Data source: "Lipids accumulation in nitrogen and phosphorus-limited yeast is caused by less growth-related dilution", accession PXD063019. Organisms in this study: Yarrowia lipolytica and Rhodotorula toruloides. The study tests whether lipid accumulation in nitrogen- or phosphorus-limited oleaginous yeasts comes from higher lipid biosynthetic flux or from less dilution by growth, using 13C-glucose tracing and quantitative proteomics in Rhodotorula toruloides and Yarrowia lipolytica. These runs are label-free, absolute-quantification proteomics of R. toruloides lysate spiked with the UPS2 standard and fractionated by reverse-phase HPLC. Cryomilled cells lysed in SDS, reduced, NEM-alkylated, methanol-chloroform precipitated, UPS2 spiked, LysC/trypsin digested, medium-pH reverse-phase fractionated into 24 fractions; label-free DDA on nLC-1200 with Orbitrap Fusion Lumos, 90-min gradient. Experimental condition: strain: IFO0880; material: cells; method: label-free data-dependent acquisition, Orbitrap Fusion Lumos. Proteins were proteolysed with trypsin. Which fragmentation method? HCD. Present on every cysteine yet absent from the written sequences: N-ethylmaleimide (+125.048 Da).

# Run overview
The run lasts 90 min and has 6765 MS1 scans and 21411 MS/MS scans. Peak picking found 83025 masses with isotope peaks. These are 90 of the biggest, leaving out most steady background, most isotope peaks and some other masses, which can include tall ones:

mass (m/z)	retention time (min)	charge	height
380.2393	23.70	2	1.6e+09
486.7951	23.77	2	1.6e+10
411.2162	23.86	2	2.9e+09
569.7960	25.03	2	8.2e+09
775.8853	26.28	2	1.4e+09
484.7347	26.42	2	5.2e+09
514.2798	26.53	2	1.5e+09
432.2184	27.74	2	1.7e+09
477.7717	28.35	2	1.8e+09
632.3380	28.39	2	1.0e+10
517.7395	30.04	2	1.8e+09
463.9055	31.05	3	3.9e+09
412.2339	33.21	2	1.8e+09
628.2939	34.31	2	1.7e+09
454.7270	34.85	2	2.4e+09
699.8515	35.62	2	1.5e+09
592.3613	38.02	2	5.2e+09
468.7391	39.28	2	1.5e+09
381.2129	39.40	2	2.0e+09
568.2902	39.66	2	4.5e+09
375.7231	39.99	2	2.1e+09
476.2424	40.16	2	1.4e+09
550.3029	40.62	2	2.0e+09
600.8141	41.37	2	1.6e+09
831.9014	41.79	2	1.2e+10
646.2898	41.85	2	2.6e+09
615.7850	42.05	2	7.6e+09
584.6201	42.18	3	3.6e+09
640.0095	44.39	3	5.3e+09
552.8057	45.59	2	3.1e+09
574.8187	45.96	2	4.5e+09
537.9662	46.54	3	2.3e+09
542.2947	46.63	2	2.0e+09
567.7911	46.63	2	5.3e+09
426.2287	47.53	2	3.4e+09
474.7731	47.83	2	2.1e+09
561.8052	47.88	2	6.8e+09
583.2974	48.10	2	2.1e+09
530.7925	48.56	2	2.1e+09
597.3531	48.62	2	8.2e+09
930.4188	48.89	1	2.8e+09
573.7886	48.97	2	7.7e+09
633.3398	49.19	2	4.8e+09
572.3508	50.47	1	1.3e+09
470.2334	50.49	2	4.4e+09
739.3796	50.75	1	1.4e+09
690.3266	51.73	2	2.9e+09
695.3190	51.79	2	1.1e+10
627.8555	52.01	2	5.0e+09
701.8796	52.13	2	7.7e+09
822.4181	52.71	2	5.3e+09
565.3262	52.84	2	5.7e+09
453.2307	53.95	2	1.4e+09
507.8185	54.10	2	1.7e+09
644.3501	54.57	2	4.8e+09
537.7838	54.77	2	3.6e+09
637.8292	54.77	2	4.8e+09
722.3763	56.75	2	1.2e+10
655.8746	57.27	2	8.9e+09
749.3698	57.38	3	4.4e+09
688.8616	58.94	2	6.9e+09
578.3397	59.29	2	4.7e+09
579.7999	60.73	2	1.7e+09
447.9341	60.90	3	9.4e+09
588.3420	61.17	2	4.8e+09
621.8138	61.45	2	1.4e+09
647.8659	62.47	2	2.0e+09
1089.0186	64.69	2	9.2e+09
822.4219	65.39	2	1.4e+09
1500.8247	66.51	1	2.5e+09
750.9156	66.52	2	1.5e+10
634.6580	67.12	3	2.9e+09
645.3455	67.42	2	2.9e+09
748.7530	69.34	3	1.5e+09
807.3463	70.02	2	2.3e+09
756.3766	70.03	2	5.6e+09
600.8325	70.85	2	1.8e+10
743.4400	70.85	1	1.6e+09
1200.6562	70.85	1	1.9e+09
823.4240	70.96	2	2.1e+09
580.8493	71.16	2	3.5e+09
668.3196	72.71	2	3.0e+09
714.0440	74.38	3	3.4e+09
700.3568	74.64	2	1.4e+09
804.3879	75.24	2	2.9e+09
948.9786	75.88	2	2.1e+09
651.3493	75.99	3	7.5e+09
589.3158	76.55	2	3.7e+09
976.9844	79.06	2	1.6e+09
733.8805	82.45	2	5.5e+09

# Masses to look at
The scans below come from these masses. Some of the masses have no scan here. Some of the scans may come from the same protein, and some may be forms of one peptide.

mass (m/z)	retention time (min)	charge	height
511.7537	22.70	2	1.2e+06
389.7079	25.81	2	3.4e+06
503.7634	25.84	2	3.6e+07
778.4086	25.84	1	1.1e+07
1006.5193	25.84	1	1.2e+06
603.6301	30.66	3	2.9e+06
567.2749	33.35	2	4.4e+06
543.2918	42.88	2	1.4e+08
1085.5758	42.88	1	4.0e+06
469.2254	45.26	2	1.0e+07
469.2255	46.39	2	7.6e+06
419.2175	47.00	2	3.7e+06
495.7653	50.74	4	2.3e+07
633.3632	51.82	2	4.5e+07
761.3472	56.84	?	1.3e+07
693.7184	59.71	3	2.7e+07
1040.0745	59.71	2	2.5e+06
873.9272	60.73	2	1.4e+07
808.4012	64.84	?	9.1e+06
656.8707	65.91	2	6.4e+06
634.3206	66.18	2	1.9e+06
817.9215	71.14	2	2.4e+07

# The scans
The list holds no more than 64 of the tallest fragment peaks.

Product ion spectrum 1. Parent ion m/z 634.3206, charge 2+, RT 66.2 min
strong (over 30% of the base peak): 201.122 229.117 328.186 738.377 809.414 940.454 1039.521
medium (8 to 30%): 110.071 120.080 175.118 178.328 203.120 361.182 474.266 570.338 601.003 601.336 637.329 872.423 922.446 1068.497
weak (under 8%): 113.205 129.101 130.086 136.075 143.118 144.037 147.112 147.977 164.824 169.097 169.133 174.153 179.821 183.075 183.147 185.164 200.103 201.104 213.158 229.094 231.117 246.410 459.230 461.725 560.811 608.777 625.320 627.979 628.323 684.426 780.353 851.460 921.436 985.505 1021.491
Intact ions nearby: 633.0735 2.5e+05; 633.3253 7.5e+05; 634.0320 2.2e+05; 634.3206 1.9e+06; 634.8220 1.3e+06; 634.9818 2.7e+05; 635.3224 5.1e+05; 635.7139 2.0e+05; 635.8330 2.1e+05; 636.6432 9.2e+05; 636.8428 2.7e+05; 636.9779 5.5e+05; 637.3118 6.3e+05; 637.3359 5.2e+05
Ion assignments: 175.118 = y1 | 361.182 = y3 | 474.266 = y4 | 637.329 = y5 | 738.377 = y6 | 809.414 = y7 | 940.454 = y8 | 1039.521 = y9 | 229.117 = b2 | 328.186 = b3 | 459.230 = b4 | 922.446 = y8-H2O | 461.725 = y8-H2O++ | 201.122 = a2 | 625.320 = precursor-H2O++ | 185.164 = internal-IV-CO | 203.120 = internal-VM-CO | 213.158 = internal-IV | 231.117 = internal-VM | 136.075 = immonium Y
Suggested sequence: DIVMATYLADR, probability 0.99

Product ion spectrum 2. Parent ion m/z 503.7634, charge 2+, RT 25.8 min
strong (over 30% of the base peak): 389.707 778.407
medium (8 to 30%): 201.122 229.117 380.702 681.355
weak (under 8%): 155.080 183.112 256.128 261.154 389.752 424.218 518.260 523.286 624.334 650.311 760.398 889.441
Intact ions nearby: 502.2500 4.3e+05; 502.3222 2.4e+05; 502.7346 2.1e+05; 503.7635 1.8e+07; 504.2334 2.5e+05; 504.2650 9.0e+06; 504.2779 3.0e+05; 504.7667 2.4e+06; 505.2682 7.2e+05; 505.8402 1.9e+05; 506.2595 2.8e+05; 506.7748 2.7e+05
Ion assignments: 261.154 = y3 | 424.218 = y4 | 523.286 = y5 | 624.334 = y6 | 681.355 = y7 | 778.407 = y8 | 389.707 = y8++ | 229.117 = b2 | 760.398 = y8-H2O | 380.702 = y8-H2O++ | 889.441 = y9-H2O | 201.122 = a2 | 155.080 = internal-PG | 256.128 = internal-PGT | 518.260 = internal-PGTVY
Suggested sequence: VEPGTVYGGK, probability 0.99

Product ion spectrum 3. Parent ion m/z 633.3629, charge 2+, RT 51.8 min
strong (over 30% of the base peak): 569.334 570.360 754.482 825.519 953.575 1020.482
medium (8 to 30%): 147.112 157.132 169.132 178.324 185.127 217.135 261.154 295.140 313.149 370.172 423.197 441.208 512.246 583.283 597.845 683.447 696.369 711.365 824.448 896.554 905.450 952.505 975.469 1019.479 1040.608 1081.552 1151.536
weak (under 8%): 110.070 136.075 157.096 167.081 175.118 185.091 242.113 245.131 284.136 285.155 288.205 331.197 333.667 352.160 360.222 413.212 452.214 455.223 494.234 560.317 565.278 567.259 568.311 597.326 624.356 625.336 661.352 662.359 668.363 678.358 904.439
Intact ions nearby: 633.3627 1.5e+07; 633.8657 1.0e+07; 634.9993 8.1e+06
Ion assignments: 147.112 = y1 | 261.154 = y2 | 360.222 = y3 | 570.360 = y5 | 683.447 = y6 | 754.482 = y7 | 825.519 = y8 | 896.554 = y9 | 953.575 = y10 | 1040.608 = y11 | 569.334 = y12++ | 597.845 = y13++ | 313.149 = b4 | 370.172 = b5 | 441.208 = b6 | 512.246 = b7 | 583.283 = b8 | 696.369 = b9 | 295.140 = b4-H2O | 352.160 = b5-H2O | 423.197 = b6-H2O | 494.234 = b7-H2O | 565.278 = b8-H2O | 678.358 = b9-H2O | 285.155 = a4 | 413.212 = a6 | 624.356 = precursor-H2O++ | 157.096 = internal-PS-CO | 167.081 = internal-PS-H2O | 185.091 = internal-PS | 242.113 = internal-GPS | 455.223 = internal-PSGAAA
Suggested sequence: AGPSGAAAIPLVNK, probability 0.99
Apparently also in the isolation window: ALEQLNYSSIK [z=2] - 185.127 = b2 | 597.326 = y5 | 711.365 = y6 | 824.448 = y7 | 952.505 = y8 | 1081.552 = y9

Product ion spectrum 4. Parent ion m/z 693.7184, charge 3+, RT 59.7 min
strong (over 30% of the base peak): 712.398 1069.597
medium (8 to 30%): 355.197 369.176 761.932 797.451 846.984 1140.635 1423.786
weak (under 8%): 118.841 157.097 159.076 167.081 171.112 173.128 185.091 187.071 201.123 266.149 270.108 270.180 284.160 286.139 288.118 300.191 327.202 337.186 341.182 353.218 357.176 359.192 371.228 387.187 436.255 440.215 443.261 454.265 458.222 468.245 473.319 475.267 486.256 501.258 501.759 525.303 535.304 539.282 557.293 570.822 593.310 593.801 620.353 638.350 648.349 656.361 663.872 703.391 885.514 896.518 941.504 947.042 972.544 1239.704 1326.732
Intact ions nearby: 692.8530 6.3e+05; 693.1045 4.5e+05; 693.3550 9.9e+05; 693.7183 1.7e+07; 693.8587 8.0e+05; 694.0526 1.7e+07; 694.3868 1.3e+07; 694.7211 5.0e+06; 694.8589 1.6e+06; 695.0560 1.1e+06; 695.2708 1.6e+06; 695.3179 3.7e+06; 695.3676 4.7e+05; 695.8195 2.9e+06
Ion assignments: 473.319 = y4 | 885.514 = y8 | 443.261 = y8++ | 972.544 = y9 | 1069.597 = y10 | 535.304 = y10++ | 1140.635 = y11 | 570.822 = y11++ | 1239.704 = y12 | 620.353 = y12++ | 1326.732 = y13 | 663.872 = y13++ | 1423.786 = y14 | 712.398 = y14++ | 761.932 = y15++ | 797.451 = y16++ | 846.984 = y17++ | 896.518 = y18++ | 947.042 = y19++ | 187.071 = b2 | 288.118 = b3 | 387.187 = b4 | 486.256 = b5 | 557.293 = b6 | 656.361 = b7 | 703.391 = y14-H2O++ | 270.108 = b3-H2O | 369.176 = b4-H2O | 468.245 = b5-H2O | 539.282 = b6-H2O | 638.350 = b7-H2O | 159.076 = a2 | 359.192 = a4 | 157.097 = internal-PS-CO | 167.081 = internal-PS-H2O | 171.112 = internal-VA | 173.128 = internal-TV-CO | 185.091 = internal-PS | 201.123 = internal-TV | 266.149 = internal-VPS-H2O | 270.180 = internal-VVA | 284.160 = internal-VPS | 286.139 = internal-VEG | 300.191 = internal-TVV | 355.197 = internal-AVPS | 371.228 = internal-TVVA
Suggested sequence: GETVVAVPSVAPSPSVEGLRK, probability 0.99

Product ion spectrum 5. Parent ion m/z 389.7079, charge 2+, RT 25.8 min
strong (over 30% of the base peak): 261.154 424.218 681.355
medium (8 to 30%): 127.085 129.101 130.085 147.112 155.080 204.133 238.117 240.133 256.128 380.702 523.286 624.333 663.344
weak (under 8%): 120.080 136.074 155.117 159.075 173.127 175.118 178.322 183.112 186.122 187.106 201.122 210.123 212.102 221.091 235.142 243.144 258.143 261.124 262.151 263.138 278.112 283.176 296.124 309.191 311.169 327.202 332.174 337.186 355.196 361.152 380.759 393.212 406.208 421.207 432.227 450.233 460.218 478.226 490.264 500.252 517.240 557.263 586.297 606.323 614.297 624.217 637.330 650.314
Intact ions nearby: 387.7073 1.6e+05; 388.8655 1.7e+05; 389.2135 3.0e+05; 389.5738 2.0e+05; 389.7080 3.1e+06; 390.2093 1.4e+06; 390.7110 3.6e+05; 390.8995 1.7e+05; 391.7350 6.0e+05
Against scan 2, the neutral mass is about 228.11 Da lighter. Shared peaks include scan 2's y3, y4, y5, y6 and y7.
Ion assignments: 147.112 = y1 | 204.133 = y2 | 261.154 = y3 | 424.218 = y4 | 523.286 = y5 | 624.333 = y6 | 681.355 = y7 | 155.080 = b2 | 256.128 = b3 | 355.196 = b4 | 129.101 = y1-H2O | 130.085 = y1-NH3 | 186.122 = y2-H2O | 187.106 = y2-NH3 | 243.144 = y3-H2O | 406.208 = y4-H2O | 606.323 = y6-H2O | 663.344 = y7-H2O | 332.174 = y7-H2O++ | 238.117 = b3-H2O | 337.186 = b4-H2O | 500.252 = b5-H2O | 614.297 = b7-H2O | 127.085 = a2 | 327.202 = a4 | 380.702 = precursor-H2O++ | 159.075 = internal-GT | 173.127 = internal-TV-CO | 183.112 = internal-TV-H2O | 201.122 = internal-TV | 221.091 = internal-YG | 235.142 = internal-VY-CO | 240.133 = internal-GTV-H2O | 258.143 = internal-GTV | 263.138 = internal-VY | 278.112 = internal-YGG | 421.207 = internal-GTVY | 136.074 = immonium Y
Suggested sequence: PGTVYGGK, probability 0.99

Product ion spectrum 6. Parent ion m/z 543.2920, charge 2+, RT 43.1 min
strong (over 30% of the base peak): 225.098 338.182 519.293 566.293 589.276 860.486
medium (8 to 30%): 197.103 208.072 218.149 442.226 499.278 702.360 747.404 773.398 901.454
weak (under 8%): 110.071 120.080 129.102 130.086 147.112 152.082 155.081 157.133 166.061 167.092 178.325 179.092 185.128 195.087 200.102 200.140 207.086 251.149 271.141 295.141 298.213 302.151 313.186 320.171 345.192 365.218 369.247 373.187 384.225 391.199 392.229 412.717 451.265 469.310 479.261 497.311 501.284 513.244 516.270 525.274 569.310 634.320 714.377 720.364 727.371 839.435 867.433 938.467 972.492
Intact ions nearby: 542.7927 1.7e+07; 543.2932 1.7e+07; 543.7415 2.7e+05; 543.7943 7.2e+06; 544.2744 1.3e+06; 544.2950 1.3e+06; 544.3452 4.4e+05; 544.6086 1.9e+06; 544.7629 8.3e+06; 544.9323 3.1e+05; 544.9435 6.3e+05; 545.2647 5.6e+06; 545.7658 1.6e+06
Ion assignments: 147.112 = y1 | 218.149 = y2 | 365.218 = y3 | 519.293 = y5 | 634.320 = y6 | 747.404 = y7 | 860.486 = y8 | 499.278 = y9++ | 225.098 = b2 | 338.182 = b3 | 451.265 = b4 | 566.293 = b5 | 720.364 = b7 | 867.433 = b8 | 938.467 = b9 | 129.102 = y1-H2O | 130.086 = y1-NH3 | 200.140 = y2-H2O | 207.086 = b2-H2O | 320.171 = b3-H2O | 702.360 = b7-H2O | 197.103 = a2 | 839.435 = a8 | 155.081 = internal-PG | 251.149 = internal-HL | 302.151 = internal-PGF | 373.187 = internal-PGFA | 479.261 = internal-HLLD | 110.071 = immonium H | 120.080 = immonium F
Suggested sequence: SHLLDPGFAK via the M+1 peak, probability 0.90
Apparently also in the isolation window: IAQALPGMER [z=2] - 185.128 = b2 | 313.186 = b3 | 384.225 = b4 | 497.311 = b5 | 589.276 = y5 | 773.398 = y7 | 901.454 = y8 | 972.492 = y9

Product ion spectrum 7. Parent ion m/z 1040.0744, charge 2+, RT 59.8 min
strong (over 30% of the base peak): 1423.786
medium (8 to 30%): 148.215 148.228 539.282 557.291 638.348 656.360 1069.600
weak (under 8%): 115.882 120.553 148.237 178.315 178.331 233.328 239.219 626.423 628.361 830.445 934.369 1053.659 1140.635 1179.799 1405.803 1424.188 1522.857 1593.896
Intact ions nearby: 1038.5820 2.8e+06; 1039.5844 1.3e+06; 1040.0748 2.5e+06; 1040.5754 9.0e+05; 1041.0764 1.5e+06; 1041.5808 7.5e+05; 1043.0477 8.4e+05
Same neutral mass as scan 4, in a different charge state and at about the same time. Recurring here: scan 4's b6, b7, y10, y11 and y14.
Ion assignments: 1069.600 = y10 | 1140.635 = y11 | 1423.786 = y14 | 1522.857 = y15 | 1593.896 = y16 | 557.291 = b6 | 656.360 = b7 | 539.282 = b6-H2O | 638.348 = b7-H2O
Suggested sequence: GETVVAVPSVAPSPSVEGLRK, probability 0.90

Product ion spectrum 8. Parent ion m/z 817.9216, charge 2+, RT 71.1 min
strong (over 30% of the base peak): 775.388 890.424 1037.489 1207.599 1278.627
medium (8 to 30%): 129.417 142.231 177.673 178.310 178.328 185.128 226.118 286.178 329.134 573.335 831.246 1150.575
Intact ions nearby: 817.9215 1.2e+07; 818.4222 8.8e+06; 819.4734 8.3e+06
Ion assignments: 573.335 = y5 | 775.388 = y7 | 890.424 = y8 | 1037.489 = y9 | 1150.575 = y10 | 1207.599 = y11 | 1278.627 = y12 | 185.128 = b2 | 286.178 = b3
Suggested sequence: IATAAGLFDSDGIEVR, probability 0.99

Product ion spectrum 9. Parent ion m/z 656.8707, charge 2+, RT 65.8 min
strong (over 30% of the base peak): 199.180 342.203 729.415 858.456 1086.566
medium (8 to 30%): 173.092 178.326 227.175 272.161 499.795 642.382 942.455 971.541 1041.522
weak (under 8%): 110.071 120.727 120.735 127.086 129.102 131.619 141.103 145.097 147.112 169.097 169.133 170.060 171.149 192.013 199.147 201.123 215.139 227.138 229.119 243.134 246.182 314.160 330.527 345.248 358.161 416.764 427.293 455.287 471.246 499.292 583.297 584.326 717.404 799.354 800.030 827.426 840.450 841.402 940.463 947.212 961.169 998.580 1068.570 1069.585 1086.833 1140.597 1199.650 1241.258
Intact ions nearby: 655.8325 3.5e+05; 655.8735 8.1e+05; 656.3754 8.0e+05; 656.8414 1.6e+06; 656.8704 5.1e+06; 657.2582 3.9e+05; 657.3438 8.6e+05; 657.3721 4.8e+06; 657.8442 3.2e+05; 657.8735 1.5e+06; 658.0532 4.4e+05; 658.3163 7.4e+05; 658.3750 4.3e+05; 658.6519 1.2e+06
Ion assignments: 147.112 = y1 | 246.182 = y2 | 345.248 = y3 | 642.382 = y6 | 729.415 = y7 | 858.456 = y8 | 971.541 = y9 | 1086.566 = y10 | 1199.650 = y11 | 227.175 = b2 | 342.203 = b3 | 455.287 = b4 | 584.326 = b5 | 129.102 = y1-H2O | 840.450 = y8-H2O | 199.180 = a2 | 427.293 = a4 | 141.103 = internal-PA-CO | 169.097 = internal-PA | 201.123 = internal-ID-CO | 215.139 = internal-LE-CO | 229.119 = internal-ID | 243.134 = internal-LE | 358.161 = internal-DLE | 471.246 = internal-IDLE
Suggested sequence: LIDLESPAEVVK, probability 0.99

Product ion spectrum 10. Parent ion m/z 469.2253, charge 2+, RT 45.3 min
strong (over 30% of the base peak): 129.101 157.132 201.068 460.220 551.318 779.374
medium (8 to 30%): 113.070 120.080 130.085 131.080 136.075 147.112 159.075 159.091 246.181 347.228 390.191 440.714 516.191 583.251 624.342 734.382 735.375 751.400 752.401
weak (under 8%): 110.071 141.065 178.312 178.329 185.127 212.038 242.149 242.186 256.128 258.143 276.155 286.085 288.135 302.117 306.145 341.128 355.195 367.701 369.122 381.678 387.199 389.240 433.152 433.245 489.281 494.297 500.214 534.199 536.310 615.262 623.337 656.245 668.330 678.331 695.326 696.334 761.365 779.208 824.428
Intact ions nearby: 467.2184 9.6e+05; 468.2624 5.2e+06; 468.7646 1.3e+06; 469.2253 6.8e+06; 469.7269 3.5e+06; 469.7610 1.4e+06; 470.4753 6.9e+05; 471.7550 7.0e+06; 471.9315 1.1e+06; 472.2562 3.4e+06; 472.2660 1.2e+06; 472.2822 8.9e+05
Ion assignments: 147.112 = y1 | 246.181 = y2 | 347.228 = y3 | 494.297 = y4 | 551.318 = y5 | 779.374 = y6 | 390.191 = y6++ | 440.714 = y7++ | 159.075 = b2 | 129.101 = y1-H2O | 130.085 = y1-NH3 | 761.365 = y6-H2O | 381.678 = y6-NH3++ | 141.065 = b2-H2O | 369.122 = b3-H2O | 131.080 = a2 | 460.220 = precursor-H2O++ | 286.085 = internal-CG | 288.135 = internal-GFT-H2O | 306.145 = internal-GFT | 433.152 = internal-CGF | 534.199 = internal-TCGF | 120.080 = immonium F
Suggested sequence: GTCGFTVK, probability 0.99
Apparently also in the isolation window: ALQSFIEK [z=2] - 185.127 = b2 | 276.155 = y2 | 389.240 = y3 | 536.310 = y4 | 623.337 = y5 | 751.400 = y6

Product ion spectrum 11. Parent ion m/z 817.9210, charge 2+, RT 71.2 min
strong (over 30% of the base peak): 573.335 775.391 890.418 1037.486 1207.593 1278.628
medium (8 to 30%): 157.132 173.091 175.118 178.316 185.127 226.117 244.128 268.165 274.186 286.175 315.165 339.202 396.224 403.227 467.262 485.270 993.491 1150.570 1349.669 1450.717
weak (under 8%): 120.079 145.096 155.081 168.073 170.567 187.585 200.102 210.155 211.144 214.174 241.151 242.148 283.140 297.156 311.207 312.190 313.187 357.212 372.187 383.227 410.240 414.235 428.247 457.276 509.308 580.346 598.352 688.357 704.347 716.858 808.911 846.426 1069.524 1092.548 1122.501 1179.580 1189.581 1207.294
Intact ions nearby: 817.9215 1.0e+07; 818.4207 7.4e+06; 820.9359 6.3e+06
Same precursor as scan 8 and at about the same time. The peaks in common include scan 8's b3, y5, y7, y8, y9, y10, y11 and y12.
Ion assignments: 175.118 = y1 | 274.186 = y2 | 403.227 = y3 | 573.335 = y5 | 688.357 = y6 | 775.391 = y7 | 890.418 = y8 | 1037.486 = y9 | 1150.570 = y10 | 1207.593 = y11 | 1278.628 = y12 | 1349.669 = y13 | 1450.717 = y14 | 185.127 = b2 | 286.175 = b3 | 357.212 = b4 | 428.247 = b5 | 485.270 = b6 | 598.352 = b7 | 1189.581 = y11-H2O | 716.858 = y14-H2O++ | 268.165 = b3-H2O | 339.202 = b4-H2O | 410.240 = b5-H2O | 467.262 = b6-H2O | 580.346 = b7-H2O | 157.132 = a2 | 457.276 = a6 | 808.911 = precursor-H2O++ | 145.096 = internal-AT-CO | 155.081 = internal-AT-H2O | 173.091 = internal-AT | 200.102 = internal-AAG | 226.117 = internal-ATA-H2O | 242.148 = internal-AGL | 244.128 = internal-ATA | 313.187 = internal-AAGL | 315.165 = internal-ATAA | 120.079 = immonium F
Suggested sequence: IATAAGLFDSDGIEVR, probability 0.99

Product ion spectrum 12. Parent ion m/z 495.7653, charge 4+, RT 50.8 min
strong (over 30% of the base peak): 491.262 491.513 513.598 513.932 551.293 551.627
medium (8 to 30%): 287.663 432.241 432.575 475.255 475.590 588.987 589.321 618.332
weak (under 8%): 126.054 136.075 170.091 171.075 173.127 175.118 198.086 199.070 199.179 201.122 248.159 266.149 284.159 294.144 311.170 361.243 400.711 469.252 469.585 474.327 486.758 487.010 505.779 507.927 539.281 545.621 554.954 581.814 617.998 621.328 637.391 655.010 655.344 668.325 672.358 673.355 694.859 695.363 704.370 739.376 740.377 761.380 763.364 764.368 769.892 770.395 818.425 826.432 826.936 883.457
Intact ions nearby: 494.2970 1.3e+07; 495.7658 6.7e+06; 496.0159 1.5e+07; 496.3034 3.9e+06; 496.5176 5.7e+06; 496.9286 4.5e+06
Ion assignments: 175.118 = y1 | 287.663 = y4++ | 400.711 = y6++ | 505.779 = y8++ | 432.241 = y10+++ | 475.255 = y11+++ | 769.892 = y12++ | 513.598 = y12+++ | 826.432 = y13++ | 551.293 = y13+++ | 588.987 = y14+++ | 617.998 = y15+++ | 761.380 = y12-NH3++ | 198.086 = b2-H2O | 199.070 = b2-NH3 | 311.170 = b3-H2O | 539.281 = b5-H2O | 668.325 = b6-H2O | 581.814 = b10-H2O++ | 694.859 = b12-H2O++ | 491.262 = precursor-H2O++++ | 491.513 = precursor-NH3++++ | 173.127 = internal-SI-CO | 201.122 = internal-SI | 432.575 = y10+++ M+1 | 475.590 = y11+++ M+1 | 513.932 = y12+++ M+1 | 551.627 = y13+++ M+1 | 589.321 = y14+++ M+1 | 618.332 = y15+++ M+1 | 695.363 = b12-H2O++ M+1 | 770.395 = y12++ M+1 | 826.936 = y13++ M+1
Suggested sequence: QSIIDEQRPLPEGWRR, probability 0.50; else QSILDEQRPLPEGWRR, probability 0.50
Leucine and isoleucine cannot be told apart here.

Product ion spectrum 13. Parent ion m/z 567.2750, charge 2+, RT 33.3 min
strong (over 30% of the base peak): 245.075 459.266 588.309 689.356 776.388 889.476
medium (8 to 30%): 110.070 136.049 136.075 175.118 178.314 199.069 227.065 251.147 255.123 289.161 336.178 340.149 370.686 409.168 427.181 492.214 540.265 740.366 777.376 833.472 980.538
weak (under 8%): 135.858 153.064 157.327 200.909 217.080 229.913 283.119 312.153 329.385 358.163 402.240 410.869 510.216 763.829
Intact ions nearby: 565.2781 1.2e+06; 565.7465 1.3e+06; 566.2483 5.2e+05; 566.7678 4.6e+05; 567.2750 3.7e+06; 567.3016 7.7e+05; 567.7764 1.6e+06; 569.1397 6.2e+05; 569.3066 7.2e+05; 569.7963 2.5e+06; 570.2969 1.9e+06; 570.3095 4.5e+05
Ion assignments: 175.118 = y1 | 289.161 = y2 | 459.266 = y4 | 588.309 = y5 | 689.356 = y6 | 776.388 = y7 | 889.476 = y8 | 245.075 = b2 | 358.163 = b3 | 336.178 = y6-H2O++ | 227.065 = b2-H2O | 340.149 = b3-H2O | 427.181 = b4-H2O | 217.080 = a2
Suggested sequence: EDLSTEGLNR, probability 0.99

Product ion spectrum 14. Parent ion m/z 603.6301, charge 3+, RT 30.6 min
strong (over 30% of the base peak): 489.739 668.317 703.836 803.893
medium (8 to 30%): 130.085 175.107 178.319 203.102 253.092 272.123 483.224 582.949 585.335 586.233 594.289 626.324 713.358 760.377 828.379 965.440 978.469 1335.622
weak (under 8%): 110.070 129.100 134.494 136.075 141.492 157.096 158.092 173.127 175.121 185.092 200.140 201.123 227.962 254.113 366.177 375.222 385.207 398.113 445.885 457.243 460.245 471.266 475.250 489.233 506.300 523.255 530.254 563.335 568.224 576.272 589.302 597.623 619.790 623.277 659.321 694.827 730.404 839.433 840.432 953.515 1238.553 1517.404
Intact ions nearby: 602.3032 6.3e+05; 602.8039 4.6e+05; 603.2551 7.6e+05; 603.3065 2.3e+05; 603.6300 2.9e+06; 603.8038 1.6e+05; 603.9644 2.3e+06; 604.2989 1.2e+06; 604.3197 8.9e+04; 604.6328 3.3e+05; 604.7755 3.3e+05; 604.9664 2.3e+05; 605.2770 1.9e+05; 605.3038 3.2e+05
Ion assignments: 175.121 = y1 | 626.324 = y5 | 713.358 = y6 | 828.379 = y7 | 965.440 = y8 | 483.224 = y8++ | 576.272 = y10++ | 619.790 = y11++ | 1335.622 = y12 | 668.317 = y12++ | 703.836 = y13++ | 760.377 = y14++ | 803.893 = y15++ | 203.102 = b2 | 158.092 = y1-NH3 | 694.827 = y13-H2O++ | 185.092 = b2-H2O | 272.123 = b3-H2O | 385.207 = b4-H2O | 175.107 = a2 | 597.623 = precursor-H2O+++ | 173.127 = internal-SL-CO | 201.123 = internal-SL | 253.092 = internal-HD | 623.277 = internal-PSSVHD | 110.070 = immonium H
Suggested sequence: TTSLAPSSVHDSPEQPR, probability 0.99

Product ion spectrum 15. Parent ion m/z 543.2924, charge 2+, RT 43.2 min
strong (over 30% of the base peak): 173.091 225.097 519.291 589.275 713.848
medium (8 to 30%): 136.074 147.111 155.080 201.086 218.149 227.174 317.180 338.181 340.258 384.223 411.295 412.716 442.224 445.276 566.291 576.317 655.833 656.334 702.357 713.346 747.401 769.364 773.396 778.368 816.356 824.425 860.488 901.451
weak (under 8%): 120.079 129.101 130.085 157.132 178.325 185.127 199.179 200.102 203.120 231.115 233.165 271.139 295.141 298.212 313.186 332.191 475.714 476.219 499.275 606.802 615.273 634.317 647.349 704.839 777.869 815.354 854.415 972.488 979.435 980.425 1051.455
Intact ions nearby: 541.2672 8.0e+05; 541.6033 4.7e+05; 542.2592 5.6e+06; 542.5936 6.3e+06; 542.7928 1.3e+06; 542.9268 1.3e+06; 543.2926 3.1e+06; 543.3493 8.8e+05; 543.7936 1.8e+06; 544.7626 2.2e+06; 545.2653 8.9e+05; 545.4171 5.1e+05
Ion assignments: 589.275 = y5 | 295.141 = y5++ | 702.357 = y6 | 773.396 = y7 | 901.451 = y8 | 972.488 = y9 | 185.127 = b2 | 313.186 = b3 | 384.223 = b4 | 442.224 = y8-H2O++ | 157.132 = a2
Suggested sequence: IAQALPGMER, probability 0.99

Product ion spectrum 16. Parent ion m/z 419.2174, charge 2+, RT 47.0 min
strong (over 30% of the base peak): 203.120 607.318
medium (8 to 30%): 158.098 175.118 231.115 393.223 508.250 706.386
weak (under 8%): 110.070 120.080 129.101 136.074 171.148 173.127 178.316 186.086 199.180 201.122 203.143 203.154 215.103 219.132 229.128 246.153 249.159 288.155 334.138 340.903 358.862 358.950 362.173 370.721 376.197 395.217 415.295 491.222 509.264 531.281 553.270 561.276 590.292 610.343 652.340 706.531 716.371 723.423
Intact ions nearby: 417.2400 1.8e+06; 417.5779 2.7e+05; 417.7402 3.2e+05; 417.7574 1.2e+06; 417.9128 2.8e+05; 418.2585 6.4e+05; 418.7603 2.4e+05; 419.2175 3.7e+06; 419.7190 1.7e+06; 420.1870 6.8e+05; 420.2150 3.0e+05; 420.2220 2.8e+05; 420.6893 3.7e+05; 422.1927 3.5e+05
Ion assignments: 175.118 = y1 | 246.153 = y2 | 393.223 = y3 | 508.250 = y4 | 607.318 = y5 | 706.386 = y6 | 231.115 = b2 | 229.128 = y2-NH3 | 376.197 = y3-NH3 | 491.222 = y4-NH3 | 590.292 = y5-NH3 | 203.120 = a2 | 215.103 = internal-VD | 334.138 = internal-DFA | 362.173 = internal-VDF | 120.080 = immonium F
Suggested sequence: MVVDFAR, probability 0.99

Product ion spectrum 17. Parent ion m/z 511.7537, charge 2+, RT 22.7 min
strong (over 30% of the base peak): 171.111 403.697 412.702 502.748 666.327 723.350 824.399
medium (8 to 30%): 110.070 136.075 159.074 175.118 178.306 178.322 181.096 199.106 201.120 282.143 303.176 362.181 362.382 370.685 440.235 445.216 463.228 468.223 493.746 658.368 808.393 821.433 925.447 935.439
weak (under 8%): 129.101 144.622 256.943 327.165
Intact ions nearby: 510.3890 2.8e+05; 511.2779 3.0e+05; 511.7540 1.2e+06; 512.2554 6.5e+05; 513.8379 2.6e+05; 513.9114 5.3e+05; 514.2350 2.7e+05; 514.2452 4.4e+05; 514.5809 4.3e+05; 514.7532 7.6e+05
Ion assignments: 175.118 = y1 | 303.176 = y3 | 440.235 = y4 | 666.327 = y6 | 723.350 = y7 | 362.181 = y7++ | 824.399 = y8 | 412.702 = y8++ | 925.447 = y9 | 463.228 = y9++ | 199.106 = b2 | 403.697 = y8-H2O++ | 181.096 = b2-H2O | 282.143 = b3-H2O | 171.111 = a2 | 502.748 = precursor-H2O++ | 159.074 = internal-TG | 110.070 = immonium H
Suggested sequence: PTTGPEHAGR, probability 0.99

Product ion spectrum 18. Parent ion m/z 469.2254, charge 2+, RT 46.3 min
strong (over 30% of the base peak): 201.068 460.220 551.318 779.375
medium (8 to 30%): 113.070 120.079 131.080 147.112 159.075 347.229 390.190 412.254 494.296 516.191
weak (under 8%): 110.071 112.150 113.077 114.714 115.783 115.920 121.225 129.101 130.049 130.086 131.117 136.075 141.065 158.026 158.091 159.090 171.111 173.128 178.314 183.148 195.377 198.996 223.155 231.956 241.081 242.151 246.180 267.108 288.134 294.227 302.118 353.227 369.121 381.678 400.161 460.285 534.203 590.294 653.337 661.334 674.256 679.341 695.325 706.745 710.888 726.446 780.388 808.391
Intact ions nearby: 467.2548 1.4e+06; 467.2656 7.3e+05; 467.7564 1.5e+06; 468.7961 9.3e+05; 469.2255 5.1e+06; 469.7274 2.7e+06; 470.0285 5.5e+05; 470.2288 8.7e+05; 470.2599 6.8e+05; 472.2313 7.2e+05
The same precursor as scan 10. Shared peaks include that scan's b2, y1, y2, y3, y4, y5, y6 and y6++.
Ion assignments: 147.112 = y1 | 246.180 = y2 | 347.229 = y3 | 494.296 = y4 | 551.318 = y5 | 779.375 = y6 | 390.190 = y6++ | 159.075 = b2 | 129.101 = y1-H2O | 130.086 = y1-NH3 | 381.678 = y6-NH3++ | 141.065 = b2-H2O | 369.121 = b3-H2O | 674.256 = b6-H2O | 131.080 = a2 | 460.220 = precursor-H2O++ | 534.203 = internal-TCGF | 120.079 = immonium F
Suggested sequence: GTCGFTVK, probability 0.99

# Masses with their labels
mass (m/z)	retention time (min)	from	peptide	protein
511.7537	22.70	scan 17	PTTGPEHAGR	4Fe-4S ferredoxin-type domain-containing protein (A0A2T0A5H5)
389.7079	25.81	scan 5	PGTVYGGK	Putative permease (A0A2T0A1W6)
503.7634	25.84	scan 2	VEPGTVYGGK	Putative permease (A0A2T0A1W6)
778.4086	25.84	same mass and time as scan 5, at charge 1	PGTVYGGK	Putative permease (A0A2T0A1W6)
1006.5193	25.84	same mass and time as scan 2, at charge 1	VEPGTVYGGK	Putative permease (A0A2T0A1W6)
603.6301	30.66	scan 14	TTSLAPSSVHDSPEQPR	BY PROTMAP: gi|472586745|gb|EMS24264.1| GTPase activating protein [Rhodosporidium toruloides NP11] gi|647398159|emb|CDR41786.1| RHTO0S06e06304g1_1 [Rhodosporidium toruloides] (A0A0K3CFZ6)
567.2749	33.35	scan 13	EDLSTEGLNR	BY PROTMAP: gi|472586745|gb|EMS24264.1| GTPase activating protein [Rhodosporidium toruloides NP11] gi|647398159|emb|CDR41786.1| RHTO0S06e06304g1_1 [Rhodosporidium toruloides] (A0A0K3CFZ6)
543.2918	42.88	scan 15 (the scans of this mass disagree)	IAQALPGMER	RAS small monomeric GTPase Rab6 (A0A511KGL5)
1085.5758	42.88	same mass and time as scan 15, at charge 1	IAQALPGMER	RAS small monomeric GTPase Rab6 (A0A511KGL5)
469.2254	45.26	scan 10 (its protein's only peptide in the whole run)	GTCGFTVK	Subtilisin-like serine protease (A0A2T0A9F8) (rests on one peptide)
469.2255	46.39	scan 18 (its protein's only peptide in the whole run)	GTCGFTVK	Subtilisin-like serine protease (A0A2T0A9F8) (rests on one peptide)
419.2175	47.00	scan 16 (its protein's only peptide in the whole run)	MVVDFAR	Uncharacterized protein (A0A0K3CDP9) (rests on one peptide)
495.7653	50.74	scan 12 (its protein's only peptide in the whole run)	QSIIDEQRPLPEGWRR (I or L uncertain)	WW/Rsp5/WWP domain containing protein (A0A511KJ90) (rests on one peptide)
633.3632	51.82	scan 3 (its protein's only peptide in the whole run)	AGPSGAAAIPLVNK	BY PROTMAP: gi|342320391|gb|EGU12331.1| Utr2p [Rhodotorula glutinis ATCC 204091] (A0A0K3CM20) (rests on one peptide)
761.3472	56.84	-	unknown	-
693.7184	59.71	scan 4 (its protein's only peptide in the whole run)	GETVVAVPSVAPSPSVEGLRK	non-specific serine/threonine protein kinase (A0A0K3CCE8) (rests on one peptide)
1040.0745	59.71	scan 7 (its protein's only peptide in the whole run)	GETVVAVPSVAPSPSVEGLRK	non-specific serine/threonine protein kinase (A0A0K3CCE8) (rests on one peptide)
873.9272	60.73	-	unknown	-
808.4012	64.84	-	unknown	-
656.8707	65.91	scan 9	LIDLESPAEVVK	40S ribosomal protein s20 (A0A061B3U3)
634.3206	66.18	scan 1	DIVMATYLADR	Translation initiation factor RLI1 (A0A511KDU7)
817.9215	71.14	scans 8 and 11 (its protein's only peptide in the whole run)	IATAAGLFDSDGIEVR	von Willebrand factor, type A domain containing protein (A0A2S9ZZF7) (rests on one peptide)

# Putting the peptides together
- Scans 2 and 5: 2 peptides of Putative permease (AAT19DRAFT_9322, A0A2T0A1W6). These scans cover residues 18-27 of its 555 residues.
- Scans 13 and 14: 2 peptides of BY PROTMAP: gi|472586745|gb|EMS24264.1| GTPase activating protein [Rhodosporidium toruloides NP11] gi|647398159|emb|CDR41786.1| RHTO0S06e06304g1_1 [Rhodosporidium toruloides] (FGENESH: predicted gene_3.433, A0A0K3CFZ6). These scans cover residues 76-92 and 275-284 of its 738 residues.